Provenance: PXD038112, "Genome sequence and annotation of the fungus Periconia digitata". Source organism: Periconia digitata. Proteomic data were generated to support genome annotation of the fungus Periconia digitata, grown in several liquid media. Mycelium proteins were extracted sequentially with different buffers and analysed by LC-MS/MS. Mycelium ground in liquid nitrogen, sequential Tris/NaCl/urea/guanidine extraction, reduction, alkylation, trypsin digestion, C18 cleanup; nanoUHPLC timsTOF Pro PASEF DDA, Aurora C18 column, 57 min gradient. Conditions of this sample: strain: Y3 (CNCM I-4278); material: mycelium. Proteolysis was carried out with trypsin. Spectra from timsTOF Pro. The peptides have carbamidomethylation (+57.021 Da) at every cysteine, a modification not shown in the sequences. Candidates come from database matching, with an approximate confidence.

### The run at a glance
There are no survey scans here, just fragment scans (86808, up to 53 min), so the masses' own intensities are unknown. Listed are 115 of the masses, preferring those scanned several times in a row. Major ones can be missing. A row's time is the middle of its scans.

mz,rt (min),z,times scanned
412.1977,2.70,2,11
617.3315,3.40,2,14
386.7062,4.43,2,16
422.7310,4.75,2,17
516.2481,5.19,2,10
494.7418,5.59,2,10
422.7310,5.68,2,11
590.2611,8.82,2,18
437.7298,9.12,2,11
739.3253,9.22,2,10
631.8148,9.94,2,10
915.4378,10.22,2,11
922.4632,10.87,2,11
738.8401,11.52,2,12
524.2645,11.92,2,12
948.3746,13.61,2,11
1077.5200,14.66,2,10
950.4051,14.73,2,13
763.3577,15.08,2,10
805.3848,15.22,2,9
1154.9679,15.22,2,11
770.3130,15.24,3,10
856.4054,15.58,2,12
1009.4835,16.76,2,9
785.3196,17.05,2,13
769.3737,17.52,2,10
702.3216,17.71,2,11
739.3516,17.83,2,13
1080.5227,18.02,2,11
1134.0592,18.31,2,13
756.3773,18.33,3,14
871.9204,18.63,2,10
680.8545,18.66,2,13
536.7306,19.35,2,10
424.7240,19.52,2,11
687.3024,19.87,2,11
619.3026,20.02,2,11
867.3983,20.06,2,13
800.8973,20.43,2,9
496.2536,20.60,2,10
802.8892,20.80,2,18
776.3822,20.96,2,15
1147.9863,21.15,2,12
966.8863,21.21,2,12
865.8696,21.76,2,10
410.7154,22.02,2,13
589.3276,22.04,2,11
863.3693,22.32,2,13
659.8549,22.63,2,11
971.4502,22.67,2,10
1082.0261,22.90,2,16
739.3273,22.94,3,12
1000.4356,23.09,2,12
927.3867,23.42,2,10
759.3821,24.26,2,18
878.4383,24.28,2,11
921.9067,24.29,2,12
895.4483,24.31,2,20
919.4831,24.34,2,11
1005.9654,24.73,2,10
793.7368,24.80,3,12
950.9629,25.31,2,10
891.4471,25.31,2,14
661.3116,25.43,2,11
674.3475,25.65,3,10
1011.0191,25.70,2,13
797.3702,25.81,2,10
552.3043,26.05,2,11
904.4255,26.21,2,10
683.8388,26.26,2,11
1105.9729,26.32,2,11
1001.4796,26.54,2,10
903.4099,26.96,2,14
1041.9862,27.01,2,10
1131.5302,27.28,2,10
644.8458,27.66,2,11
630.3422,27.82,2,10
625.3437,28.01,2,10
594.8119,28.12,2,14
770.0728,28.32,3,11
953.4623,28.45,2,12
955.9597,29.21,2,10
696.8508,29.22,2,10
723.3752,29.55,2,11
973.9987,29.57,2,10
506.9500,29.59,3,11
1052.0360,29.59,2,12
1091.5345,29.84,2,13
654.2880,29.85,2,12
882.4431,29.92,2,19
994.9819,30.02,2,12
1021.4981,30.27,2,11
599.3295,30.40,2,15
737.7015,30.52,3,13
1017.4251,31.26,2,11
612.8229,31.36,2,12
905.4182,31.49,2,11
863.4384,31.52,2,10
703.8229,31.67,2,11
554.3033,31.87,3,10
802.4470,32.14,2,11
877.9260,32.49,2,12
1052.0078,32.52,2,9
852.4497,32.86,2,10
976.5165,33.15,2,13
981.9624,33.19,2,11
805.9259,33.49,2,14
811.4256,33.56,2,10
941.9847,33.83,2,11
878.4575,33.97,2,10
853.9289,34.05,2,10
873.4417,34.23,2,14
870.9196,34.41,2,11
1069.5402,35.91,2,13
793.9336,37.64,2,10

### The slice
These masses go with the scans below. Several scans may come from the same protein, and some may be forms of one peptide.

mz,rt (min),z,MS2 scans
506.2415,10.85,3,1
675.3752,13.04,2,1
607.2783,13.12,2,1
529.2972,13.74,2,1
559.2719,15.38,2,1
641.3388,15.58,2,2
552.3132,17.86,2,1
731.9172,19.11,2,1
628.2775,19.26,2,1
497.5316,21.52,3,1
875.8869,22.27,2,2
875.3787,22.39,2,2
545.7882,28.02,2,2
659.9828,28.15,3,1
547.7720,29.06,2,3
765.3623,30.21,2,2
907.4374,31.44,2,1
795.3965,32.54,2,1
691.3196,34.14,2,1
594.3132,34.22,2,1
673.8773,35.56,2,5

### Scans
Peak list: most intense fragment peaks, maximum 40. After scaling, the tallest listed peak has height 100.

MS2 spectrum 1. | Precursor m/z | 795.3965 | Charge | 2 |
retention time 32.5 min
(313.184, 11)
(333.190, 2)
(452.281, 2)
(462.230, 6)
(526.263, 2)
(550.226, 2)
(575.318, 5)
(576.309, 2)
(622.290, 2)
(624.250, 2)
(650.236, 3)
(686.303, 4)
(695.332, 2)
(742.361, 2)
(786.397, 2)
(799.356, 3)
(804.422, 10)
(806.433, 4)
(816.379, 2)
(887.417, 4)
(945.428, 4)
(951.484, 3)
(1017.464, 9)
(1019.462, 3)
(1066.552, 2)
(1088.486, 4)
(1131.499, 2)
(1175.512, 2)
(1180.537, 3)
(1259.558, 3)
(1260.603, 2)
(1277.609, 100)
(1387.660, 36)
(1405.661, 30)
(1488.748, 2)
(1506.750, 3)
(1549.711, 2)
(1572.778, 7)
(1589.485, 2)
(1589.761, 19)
Ions assigned: 333.190 is y2; 462.230 is y3; 575.318 is y4; 804.422 is y6; 951.484 is y7; 1277.609 is y10; 1405.661 is y11; 313.184 is b3; 887.417 is b8; 1387.660 is y11-18
Assignment: ALQPDNFTQIEWK, near certain

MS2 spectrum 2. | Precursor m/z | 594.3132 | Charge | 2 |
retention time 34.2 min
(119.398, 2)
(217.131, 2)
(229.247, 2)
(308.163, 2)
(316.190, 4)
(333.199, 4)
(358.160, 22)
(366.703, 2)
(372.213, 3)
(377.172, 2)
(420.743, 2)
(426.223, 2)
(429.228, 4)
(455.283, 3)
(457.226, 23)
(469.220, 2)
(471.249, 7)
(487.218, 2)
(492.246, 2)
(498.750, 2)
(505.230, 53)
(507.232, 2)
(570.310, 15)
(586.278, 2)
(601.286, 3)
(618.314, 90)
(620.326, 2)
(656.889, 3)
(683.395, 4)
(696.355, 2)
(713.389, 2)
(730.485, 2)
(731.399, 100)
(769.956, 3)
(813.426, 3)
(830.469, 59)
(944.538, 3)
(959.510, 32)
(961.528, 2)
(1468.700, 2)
Ions assigned: 505.230 is y5; 618.314 is y6; 731.399 is y7; 830.469 is y8; 959.510 is y9; 358.160 is b3; 457.226 is b4; 570.310 is b5; 683.395 is b6; 487.218 is y5-18; 601.286 is y6-17; 713.389 is y7-18; 471.249 is y9-18^2; 455.283 is LEVL internal
Assignment: DLEVLLGDASR, near certain

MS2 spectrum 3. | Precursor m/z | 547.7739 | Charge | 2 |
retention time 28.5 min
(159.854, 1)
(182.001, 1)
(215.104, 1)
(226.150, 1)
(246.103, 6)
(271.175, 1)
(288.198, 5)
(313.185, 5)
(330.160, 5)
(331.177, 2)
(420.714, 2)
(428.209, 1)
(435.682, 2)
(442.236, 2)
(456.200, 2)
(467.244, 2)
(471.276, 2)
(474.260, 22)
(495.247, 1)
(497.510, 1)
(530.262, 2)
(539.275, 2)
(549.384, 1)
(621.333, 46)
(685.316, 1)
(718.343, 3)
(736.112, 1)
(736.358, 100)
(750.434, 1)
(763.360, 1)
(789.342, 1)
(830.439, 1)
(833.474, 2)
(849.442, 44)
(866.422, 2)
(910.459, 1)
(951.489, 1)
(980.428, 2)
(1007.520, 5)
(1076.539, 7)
Ions assigned: 288.198 is y2; 474.260 is y4; 621.333 is y5; 736.358 is y6; 849.442 is y7; 1007.520 is y9; 246.103 is b3; 271.175 is y2-17; 718.343 is y6-18; 467.244 is y8-17^2; 495.247 is y9-18^2; 456.200 is b5-18; 789.342 is b8-18
Assignment: SGTLDFGELR, near certain

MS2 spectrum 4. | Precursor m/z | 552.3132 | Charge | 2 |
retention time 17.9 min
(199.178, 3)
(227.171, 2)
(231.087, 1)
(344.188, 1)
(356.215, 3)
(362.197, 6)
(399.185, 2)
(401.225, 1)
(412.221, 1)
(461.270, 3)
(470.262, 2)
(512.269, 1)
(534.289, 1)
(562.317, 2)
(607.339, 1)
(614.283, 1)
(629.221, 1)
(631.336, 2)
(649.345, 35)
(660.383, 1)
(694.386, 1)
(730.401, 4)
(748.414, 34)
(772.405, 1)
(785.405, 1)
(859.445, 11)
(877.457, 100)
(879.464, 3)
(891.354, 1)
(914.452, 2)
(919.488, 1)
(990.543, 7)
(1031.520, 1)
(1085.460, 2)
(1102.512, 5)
Ions assigned: 362.197 is y3; 461.270 is y4; 562.317 is y5; 649.345 is y6; 748.414 is y7; 877.457 is y8; 990.543 is y9; 227.171 is b2; 356.215 is b3; 344.188 is y3-18; 631.336 is y6-18; 730.401 is y7-18; 859.445 is y8-18; 199.178 is a2
Assignment: LIEVSTVNTK, near certain

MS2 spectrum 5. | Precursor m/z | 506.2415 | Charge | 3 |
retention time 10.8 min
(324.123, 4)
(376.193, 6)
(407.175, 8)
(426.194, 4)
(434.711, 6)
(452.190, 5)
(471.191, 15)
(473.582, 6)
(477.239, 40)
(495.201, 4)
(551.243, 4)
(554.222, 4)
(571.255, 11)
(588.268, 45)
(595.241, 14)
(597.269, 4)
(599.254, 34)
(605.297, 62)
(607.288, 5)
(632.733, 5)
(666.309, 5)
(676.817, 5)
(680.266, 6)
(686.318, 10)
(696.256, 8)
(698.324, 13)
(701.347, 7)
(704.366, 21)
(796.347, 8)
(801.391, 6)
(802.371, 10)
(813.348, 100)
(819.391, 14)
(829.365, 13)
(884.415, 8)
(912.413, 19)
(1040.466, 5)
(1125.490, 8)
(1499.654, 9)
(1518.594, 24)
Ions assigned: 376.193 is y3; 477.239 is y4; 605.297 is y5; 704.366 is y6; 819.391 is y7; 471.191 is b4; 599.254 is b5; 698.324 is b6; 813.348 is b7; 407.175 is b7^2; 912.413 is b8; 1040.466 is b9; 571.255 is b10^2; 588.268 is y5-17; 801.391 is y7-18; 802.371 is y7-17; 676.817 is y12-17^2; 884.415 is a8; 452.190 is AHDQ internal
Assignment: FAHDQVDVQTNSR, near certain

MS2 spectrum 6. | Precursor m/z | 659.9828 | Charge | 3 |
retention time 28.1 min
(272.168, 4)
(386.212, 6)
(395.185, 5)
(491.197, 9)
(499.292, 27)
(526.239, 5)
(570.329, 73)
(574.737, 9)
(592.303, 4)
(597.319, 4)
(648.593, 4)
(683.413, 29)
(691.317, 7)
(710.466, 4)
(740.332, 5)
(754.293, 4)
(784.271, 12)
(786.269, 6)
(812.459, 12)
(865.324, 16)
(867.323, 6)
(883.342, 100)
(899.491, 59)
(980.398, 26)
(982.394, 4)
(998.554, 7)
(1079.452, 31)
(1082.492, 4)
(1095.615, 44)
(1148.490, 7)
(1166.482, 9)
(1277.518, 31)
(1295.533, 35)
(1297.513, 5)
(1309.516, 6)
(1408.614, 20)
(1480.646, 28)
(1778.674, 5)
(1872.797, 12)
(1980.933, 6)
Ions assigned: 272.168 is y2; 386.212 is y3; 499.292 is y4; 570.329 is y5; 683.413 is y6; 812.459 is y7; 899.491 is y8; 998.554 is y9; 1095.615 is y10; 784.271 is b7; 883.342 is b8; 980.398 is b9; 1079.452 is b10; 1166.482 is b11; 1295.533 is b12; 1408.614 is b13; 740.332 is b14^2; 865.324 is b8-18; 1148.490 is b11-18; 574.737 is b11-18^2; 1277.518 is b12-18; 597.319 is PVSELA internal
Assignment: EDGHTEDVPVSELALNPR, near certain

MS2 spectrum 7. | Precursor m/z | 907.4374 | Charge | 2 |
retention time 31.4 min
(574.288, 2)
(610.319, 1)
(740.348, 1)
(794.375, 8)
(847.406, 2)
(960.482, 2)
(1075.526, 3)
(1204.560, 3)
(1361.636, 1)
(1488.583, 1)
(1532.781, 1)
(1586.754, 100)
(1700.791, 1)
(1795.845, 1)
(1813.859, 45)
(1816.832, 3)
Ions assigned: 574.288 is y6; 847.406 is y8; 960.482 is y9; 1075.526 is y10; 1204.560 is y11; 1586.754 is y15; 610.319 is b6
Assignment: NIPEGVEDICIGDGVAR, very likely

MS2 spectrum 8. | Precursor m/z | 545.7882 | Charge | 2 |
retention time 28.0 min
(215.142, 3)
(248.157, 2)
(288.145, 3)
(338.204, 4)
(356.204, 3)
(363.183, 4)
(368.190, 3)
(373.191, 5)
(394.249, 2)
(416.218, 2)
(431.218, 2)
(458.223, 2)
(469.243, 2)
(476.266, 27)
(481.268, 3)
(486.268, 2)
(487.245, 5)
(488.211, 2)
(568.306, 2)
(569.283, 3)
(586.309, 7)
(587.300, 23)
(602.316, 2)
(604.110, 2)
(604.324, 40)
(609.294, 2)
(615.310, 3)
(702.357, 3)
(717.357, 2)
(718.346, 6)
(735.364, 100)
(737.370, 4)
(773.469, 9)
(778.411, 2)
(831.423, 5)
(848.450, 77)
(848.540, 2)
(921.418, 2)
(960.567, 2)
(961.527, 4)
Ions assigned: 248.157 is y2; 363.183 is y3; 476.266 is y4; 604.324 is y5; 735.364 is y6; 848.450 is y7; 961.527 is y8; 481.268 is y8^2; 615.310 is b5; 586.309 is y5-18; 587.300 is y5-17; 717.357 is y6-18; 831.423 is y7-17; 338.204 is b3-18; 469.243 is b4-18; 458.223 is QIDT internal; 486.268 is LLMQ internal; 488.211 is MQID internal
Assignment: ELLMQIDTK, near certain

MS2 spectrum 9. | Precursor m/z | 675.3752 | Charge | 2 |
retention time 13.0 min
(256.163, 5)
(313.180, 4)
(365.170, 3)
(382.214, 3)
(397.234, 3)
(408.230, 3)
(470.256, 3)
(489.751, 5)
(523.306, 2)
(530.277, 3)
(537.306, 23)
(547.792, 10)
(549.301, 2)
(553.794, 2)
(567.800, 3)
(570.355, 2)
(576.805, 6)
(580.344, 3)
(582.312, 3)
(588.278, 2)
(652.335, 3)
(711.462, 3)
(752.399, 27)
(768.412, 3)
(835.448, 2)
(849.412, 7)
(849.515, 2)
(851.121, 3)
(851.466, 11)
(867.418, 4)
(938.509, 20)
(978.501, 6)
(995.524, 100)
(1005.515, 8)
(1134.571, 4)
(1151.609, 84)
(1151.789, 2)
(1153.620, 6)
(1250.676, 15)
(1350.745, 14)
Ions assigned: 537.306 is y5; 752.399 is y7; 851.466 is y8; 938.509 is y9; 995.524 is y10; 547.792 is y11^2; 1151.609 is y12; 1250.676 is y13; 256.163 is b3; 978.501 is y10-17; 489.751 is y10-17^2; 1134.571 is y12-17; 567.800 is y12-17^2; 580.344 is b7-18
Assignment: VVGVGSVTNPHGVK, near certain

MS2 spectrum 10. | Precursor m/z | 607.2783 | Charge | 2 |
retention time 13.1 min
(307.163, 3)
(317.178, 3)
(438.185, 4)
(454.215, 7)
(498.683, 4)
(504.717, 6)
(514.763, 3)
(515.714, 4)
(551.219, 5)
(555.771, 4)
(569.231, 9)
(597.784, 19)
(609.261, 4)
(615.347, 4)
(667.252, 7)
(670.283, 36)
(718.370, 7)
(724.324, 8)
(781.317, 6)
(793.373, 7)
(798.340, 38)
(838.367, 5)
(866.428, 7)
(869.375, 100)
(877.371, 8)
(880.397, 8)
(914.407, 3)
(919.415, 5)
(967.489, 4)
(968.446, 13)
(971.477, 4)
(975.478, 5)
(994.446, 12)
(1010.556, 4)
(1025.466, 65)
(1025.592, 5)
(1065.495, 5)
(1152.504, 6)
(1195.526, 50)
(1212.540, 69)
Ions assigned: 569.231 is y4; 670.283 is y5; 798.340 is y6; 869.375 is y7; 968.446 is y8; 1025.466 is y9; 781.317 is y6-17
Assignment: STGVAQTDFCK, near certain

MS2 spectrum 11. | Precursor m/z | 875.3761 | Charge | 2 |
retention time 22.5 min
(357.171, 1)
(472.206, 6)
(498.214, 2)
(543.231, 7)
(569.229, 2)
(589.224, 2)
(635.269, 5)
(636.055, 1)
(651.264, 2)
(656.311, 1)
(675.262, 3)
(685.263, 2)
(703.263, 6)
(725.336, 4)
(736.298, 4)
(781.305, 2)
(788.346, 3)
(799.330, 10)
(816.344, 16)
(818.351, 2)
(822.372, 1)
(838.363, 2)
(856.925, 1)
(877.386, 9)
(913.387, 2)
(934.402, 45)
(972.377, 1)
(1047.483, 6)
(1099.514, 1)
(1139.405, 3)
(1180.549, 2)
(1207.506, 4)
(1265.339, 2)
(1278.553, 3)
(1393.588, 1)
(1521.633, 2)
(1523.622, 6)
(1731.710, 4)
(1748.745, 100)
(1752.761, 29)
Ions assigned: 635.269 is y5; 736.298 is y6; 934.402 is y8; 1047.483 is y9; 1207.506 is y10; 1278.553 is y11; 1393.588 is y12; 818.351 is y14^2; 357.171 is b3; 472.206 is b4; 543.231 is b5; 703.263 is b6; 816.344 is b7; 913.387 is b8; 685.263 is b6-18; 799.330 is b7-17; 788.346 is a7
Assignment: NLEDACLPTTSDEER, near certain

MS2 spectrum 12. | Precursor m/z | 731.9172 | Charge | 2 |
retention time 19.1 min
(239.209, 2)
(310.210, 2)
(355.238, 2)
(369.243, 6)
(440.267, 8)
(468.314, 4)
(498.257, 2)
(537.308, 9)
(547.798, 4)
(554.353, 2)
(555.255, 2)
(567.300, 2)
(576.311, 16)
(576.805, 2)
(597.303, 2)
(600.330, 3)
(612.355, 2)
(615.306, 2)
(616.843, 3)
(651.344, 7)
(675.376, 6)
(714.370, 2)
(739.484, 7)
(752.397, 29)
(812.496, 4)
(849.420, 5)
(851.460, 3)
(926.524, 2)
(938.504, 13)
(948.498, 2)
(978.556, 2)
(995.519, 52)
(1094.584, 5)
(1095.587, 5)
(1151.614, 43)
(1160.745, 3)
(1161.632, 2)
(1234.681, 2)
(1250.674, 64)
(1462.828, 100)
Against scan 9, the neutral mass is about 113.08 Da heavier. Recurring here: scan 9's y5, y7, y8, y9, y10, y11^2, y12 and y13. Shifted by that mass: that scan's b3 to 369.243 (b4 here).
Ions assigned: 440.267 is y4; 537.308 is y5; 651.344 is y6; 752.397 is y7; 851.460 is y8; 938.504 is y9; 995.519 is y10; 498.257 is y10^2; 1094.584 is y11; 547.798 is y11^2; 1151.614 is y12; 576.311 is y12^2; 1250.674 is y13; 675.376 is y14^2; 369.243 is b4; 468.314 is b5; 612.355 is b7; 812.496 is b9; 926.524 is b10; 567.300 is y12-18^2; 616.843 is y13-18^2; 600.330 is b13-18^2; 1462.828 is parent; 1095.587 is y11 isotope
Assignment: LVVGVGSVTNPHGVK, near certain

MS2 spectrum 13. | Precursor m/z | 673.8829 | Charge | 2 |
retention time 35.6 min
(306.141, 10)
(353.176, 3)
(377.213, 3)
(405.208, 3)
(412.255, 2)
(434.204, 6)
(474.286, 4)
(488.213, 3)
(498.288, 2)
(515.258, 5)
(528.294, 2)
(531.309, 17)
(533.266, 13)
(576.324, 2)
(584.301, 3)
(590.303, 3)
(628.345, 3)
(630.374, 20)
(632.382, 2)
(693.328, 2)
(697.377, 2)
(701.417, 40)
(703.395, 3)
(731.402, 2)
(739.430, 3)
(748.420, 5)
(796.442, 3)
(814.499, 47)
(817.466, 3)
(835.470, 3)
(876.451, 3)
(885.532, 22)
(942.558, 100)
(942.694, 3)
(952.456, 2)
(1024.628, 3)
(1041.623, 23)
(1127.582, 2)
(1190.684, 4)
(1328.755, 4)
Ions assigned: none made
Assignment: unknown

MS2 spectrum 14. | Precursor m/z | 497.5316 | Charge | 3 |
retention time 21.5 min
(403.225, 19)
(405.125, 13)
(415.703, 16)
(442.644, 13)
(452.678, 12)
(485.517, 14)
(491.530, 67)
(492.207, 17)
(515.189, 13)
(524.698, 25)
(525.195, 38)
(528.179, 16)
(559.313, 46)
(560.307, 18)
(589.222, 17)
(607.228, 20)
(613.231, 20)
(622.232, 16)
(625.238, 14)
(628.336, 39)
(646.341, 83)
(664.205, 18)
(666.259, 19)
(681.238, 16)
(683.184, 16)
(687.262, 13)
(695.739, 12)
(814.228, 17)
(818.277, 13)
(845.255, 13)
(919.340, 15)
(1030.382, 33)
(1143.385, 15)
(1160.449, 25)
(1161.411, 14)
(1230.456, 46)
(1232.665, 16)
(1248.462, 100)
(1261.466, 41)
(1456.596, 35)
Ions assigned: none made
Assignment: no peptide assigned

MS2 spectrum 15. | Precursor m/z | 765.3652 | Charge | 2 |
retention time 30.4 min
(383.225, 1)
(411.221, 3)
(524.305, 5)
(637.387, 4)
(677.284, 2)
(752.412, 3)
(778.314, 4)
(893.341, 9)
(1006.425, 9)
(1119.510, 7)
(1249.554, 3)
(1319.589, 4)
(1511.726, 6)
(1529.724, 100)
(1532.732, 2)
Ions assigned: 778.314 is y6; 893.341 is y7; 1006.425 is y8; 1119.510 is y9; 1319.589 is y11; 411.221 is b4; 524.305 is b5; 637.387 is b6; 752.412 is b7; 383.225 is a4; 1529.724 is parent
Assignment: PLAELLDTEEEDR, near certain

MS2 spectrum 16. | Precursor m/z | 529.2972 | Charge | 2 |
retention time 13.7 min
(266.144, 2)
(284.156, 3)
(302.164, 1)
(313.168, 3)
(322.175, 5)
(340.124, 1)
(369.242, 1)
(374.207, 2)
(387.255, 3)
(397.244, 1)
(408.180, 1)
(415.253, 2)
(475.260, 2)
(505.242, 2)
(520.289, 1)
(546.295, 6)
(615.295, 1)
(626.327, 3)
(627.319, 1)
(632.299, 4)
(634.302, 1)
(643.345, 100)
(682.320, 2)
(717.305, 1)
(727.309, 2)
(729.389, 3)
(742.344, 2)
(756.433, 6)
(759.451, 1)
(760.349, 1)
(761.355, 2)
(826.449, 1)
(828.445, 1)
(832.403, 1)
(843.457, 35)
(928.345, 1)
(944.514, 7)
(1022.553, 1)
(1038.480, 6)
Ions assigned: 374.207 is y3; 475.260 is y4; 546.295 is y5; 643.345 is y6; 322.175 is y6^2; 756.433 is y7; 843.457 is y8; 944.514 is y9; 302.164 is b3; 415.253 is b4; 626.327 is y6-17; 313.168 is y6-18^2; 826.449 is y8-17; 284.156 is b3-18; 397.244 is b4-18; 387.255 is a4; 520.289 is parent-18^2
Assignment: LTSLPATAQR, near certain

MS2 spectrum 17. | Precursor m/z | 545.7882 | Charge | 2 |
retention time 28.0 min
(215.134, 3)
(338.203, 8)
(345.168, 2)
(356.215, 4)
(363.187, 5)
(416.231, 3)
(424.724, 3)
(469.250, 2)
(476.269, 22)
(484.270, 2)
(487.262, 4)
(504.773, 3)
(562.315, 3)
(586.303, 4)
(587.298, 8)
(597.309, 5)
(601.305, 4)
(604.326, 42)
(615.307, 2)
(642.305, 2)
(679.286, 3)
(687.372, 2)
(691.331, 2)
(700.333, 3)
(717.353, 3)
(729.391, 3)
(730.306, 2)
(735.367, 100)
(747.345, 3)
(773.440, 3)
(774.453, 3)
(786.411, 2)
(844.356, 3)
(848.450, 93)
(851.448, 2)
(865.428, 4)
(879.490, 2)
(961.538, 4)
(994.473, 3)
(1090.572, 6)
Same precursor as scan 8 and at about the same time. Recurring here: scan 8's b5, y3, y4, y5, y6, y7 and y8.
Ions assigned: 363.187 is y3; 476.269 is y4; 604.326 is y5; 735.367 is y6; 848.450 is y7; 424.724 is y7^2; 961.538 is y8; 356.215 is b3; 487.262 is b4; 615.307 is b5; 587.298 is y5-17; 717.353 is y6-18; 338.203 is b3-18; 469.250 is b4-18; 597.309 is b5-18; 215.134 is a2; 1090.572 is parent
Assignment: ELLMQIDTK, near certain

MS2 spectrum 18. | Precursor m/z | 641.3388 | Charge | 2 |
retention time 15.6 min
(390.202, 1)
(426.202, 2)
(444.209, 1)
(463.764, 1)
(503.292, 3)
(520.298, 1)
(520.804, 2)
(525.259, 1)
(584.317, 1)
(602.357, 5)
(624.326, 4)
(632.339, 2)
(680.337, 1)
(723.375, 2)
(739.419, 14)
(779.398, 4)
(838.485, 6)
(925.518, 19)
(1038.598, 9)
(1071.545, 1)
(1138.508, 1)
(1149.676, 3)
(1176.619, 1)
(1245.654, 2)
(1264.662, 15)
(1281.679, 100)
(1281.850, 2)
Ions assigned: 390.202 is y3; 503.292 is y4; 602.357 is y5; 739.419 is y6; 838.485 is y7; 925.518 is y8; 1038.598 is y9; 584.317 is y10^2; 444.209 is b4; 680.337 is b6; 779.398 is b7; 426.202 is b4-18; 525.259 is b5-18; 632.339 is parent-18^2; 1281.679 is parent
Assignment: NEISVHVIQSR, near certain

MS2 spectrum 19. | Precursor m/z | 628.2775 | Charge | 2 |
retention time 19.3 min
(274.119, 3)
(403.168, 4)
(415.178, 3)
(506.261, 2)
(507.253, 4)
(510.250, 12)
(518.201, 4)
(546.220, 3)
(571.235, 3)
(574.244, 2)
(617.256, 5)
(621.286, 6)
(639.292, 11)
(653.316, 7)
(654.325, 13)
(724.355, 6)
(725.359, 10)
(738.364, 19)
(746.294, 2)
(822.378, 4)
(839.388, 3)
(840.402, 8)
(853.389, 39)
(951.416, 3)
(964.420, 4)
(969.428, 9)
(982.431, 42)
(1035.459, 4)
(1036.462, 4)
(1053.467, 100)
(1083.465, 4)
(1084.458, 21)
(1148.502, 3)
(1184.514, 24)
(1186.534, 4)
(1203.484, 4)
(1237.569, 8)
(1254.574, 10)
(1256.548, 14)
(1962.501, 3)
Ions assigned: 510.250 is y4; 639.292 is y5; 738.364 is y6; 853.389 is y7; 982.431 is y8; 1053.467 is y9; 1184.514 is y10; 274.119 is b3; 403.168 is b4; 518.201 is b5; 617.256 is b6; 746.294 is b7; 621.286 is y5-18; 964.420 is y8-18; 1035.459 is y9-18; 1036.462 is y9-17; 415.178 is AEDV internal
Assignment: AMAEDVEFSEK, near certain

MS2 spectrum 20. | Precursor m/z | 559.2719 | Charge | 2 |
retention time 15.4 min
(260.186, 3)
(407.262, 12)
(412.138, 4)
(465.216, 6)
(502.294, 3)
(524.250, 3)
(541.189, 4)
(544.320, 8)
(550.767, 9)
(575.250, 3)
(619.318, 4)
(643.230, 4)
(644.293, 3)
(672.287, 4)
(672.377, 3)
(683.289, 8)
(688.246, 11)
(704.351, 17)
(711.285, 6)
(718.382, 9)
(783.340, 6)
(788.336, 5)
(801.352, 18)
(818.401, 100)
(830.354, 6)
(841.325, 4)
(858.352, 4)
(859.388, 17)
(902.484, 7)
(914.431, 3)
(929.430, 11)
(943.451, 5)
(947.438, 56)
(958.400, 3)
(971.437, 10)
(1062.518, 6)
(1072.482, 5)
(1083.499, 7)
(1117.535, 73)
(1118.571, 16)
Ions assigned: 407.262 is y3; 544.320 is y4; 704.351 is y5; 818.401 is y6; 947.438 is y7; 711.285 is b6; 858.352 is b7; 971.437 is b8; 929.430 is y7-18; 465.216 is y7-18^2; 841.325 is b7-17; 683.289 is a6; 830.354 is a7; 550.767 is parent-17^2; 1117.535 is parent; 412.138 is NCH internal
Assignment: GLENCHFLK, near certain

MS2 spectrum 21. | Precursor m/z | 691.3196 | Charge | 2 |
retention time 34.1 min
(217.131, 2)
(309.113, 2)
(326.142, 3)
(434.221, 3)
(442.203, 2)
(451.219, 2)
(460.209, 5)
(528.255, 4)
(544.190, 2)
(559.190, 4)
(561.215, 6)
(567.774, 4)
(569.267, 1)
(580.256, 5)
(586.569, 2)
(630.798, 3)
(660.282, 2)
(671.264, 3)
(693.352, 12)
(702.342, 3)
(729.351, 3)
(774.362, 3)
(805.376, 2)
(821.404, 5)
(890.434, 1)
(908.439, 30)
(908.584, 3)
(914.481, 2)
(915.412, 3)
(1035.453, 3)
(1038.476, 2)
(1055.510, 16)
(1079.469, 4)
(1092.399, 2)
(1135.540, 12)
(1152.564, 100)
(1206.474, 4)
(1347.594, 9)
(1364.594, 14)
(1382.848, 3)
Ions assigned: 451.219 is y3; 693.352 is y5; 821.404 is y6; 908.439 is y7; 1055.510 is y8; 528.255 is y8^2; 1152.564 is y9; 561.215 is b5; 890.434 is y7-18; 1038.476 is y8-17; 1135.540 is y9-17; 567.774 is y9-18^2; 309.113 is b3-18; 544.190 is b5-17; 671.264 is b6-18; 702.342 is PFSQLE internal
Assignment: DNPFSQLEFER, near certain

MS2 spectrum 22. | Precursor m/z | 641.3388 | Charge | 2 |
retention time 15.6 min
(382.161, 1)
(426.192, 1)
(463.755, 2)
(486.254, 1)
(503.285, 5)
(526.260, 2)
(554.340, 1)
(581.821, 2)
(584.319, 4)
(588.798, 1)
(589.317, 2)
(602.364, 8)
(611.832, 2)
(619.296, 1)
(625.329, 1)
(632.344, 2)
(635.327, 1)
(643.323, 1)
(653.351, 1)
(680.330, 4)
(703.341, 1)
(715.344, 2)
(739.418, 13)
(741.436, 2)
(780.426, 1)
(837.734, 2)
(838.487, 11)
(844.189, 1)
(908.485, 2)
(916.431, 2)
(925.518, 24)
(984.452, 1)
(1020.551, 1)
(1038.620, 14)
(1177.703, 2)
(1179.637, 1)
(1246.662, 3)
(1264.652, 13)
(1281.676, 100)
The same precursor as scan 18 and at about the same time. The peaks in common include that scan's b6, y4, y5, y6, y7, y8, y9 and y10^2.
Ions assigned: 503.285 is y4; 602.364 is y5; 739.418 is y6; 838.487 is y7; 925.518 is y8; 1038.620 is y9; 584.319 is y10^2; 680.330 is b6; 1020.551 is b9; 908.485 is y8-17; 426.192 is b4-18; 526.260 is b5-17; 632.344 is parent-18^2
Assignment: NEISVHVIQSR, near certain

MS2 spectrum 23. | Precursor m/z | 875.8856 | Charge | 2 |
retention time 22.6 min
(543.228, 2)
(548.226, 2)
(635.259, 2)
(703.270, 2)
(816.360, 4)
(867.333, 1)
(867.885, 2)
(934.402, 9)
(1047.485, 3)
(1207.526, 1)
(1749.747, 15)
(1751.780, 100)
Ions assigned: 548.226 is y4; 635.259 is y5; 934.402 is y8; 1047.485 is y9; 1207.526 is y10; 543.228 is b5; 703.270 is b6; 816.360 is b7; 1749.747 is parent
Assignment: NLEDACLPTTSDEER as its M+1 isotope, very likely

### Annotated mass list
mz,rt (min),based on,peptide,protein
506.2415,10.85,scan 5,FAHDQVDVQTNSR,EF-hand domain-containing protein (A0A9W4UTV9)
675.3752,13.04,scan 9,VVGVGSVTNPHGVK,EF-hand domain-containing protein (A0A9W4UTV9)
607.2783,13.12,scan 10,STGVAQTDFCK,EF-hand domain-containing protein (A0A9W4UTV9)
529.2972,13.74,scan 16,LTSLPATAQR,EF-hand domain-containing protein (A0A9W4UTV9)
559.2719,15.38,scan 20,GLENCHFLK,EF-hand domain-containing protein (A0A9W4UTV9)
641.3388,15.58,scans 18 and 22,NEISVHVIQSR,EF-hand domain-containing protein (A0A9W4UTV9)
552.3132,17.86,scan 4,LIEVSTVNTK,EF-hand domain-containing protein (A0A9W4UTV9)
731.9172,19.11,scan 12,LVVGVGSVTNPHGVK,EF-hand domain-containing protein (A0A9W4UTV9)
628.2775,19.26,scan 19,AMAEDVEFSEK,EF-hand domain-containing protein (A0A9W4UTV9)
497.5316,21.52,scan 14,unassigned,-
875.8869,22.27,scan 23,NLEDACLPTTSDEER as its M+1 isotope,EF-hand domain-containing protein (A0A9W4UTV9)
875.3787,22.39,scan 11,NLEDACLPTTSDEER,EF-hand domain-containing protein (A0A9W4UTV9)
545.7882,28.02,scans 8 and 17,ELLMQIDTK,EF-hand domain-containing protein (A0A9W4UTV9)
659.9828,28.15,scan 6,EDGHTEDVPVSELALNPR,EF-hand domain-containing protein (A0A9W4UTV9)
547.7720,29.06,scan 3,SGTLDFGELR,EF-hand domain-containing protein (A0A9W4UTV9)
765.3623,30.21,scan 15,PLAELLDTEEEDR,DM2 domain-containing protein (A0A9W4UAA6)
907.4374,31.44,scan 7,NIPEGVEDICIGDGVAR,DM2 domain-containing protein (A0A9W4UAA6)
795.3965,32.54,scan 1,ALQPDNFTQIEWK,DM2 domain-containing protein (A0A9W4UAA6)
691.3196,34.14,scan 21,DNPFSQLEFER,DM2 domain-containing protein (A0A9W4UAA6)
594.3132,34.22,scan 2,DLEVLLGDASR,DM2 domain-containing protein (A0A9W4UAA6)
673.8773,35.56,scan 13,unassigned,-

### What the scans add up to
- Scans 1, 2, 7, 15 and 21: 5 peptides of DM2 domain-containing protein (PDIGIT_LOCUS3611, A0A9W4UAA6). These scans cover residues 69-85, 228-240, 249-259, 285-297 and 465-475 of its 517 residues.
- Scans 3, 4, 5, 6, 8, 9, 10, 11, 12, 16, 17, 18, 19, 20, 22 and 23: 13 peptides of EF-hand domain-containing protein (PDIGIT_LOCUS15323, A0A9W4UTV9). These scans cover residues 119-136, 236-256, 269-292, 307-321, 361-371, 390-402, 435-445 and 551-579 of its 711 residues.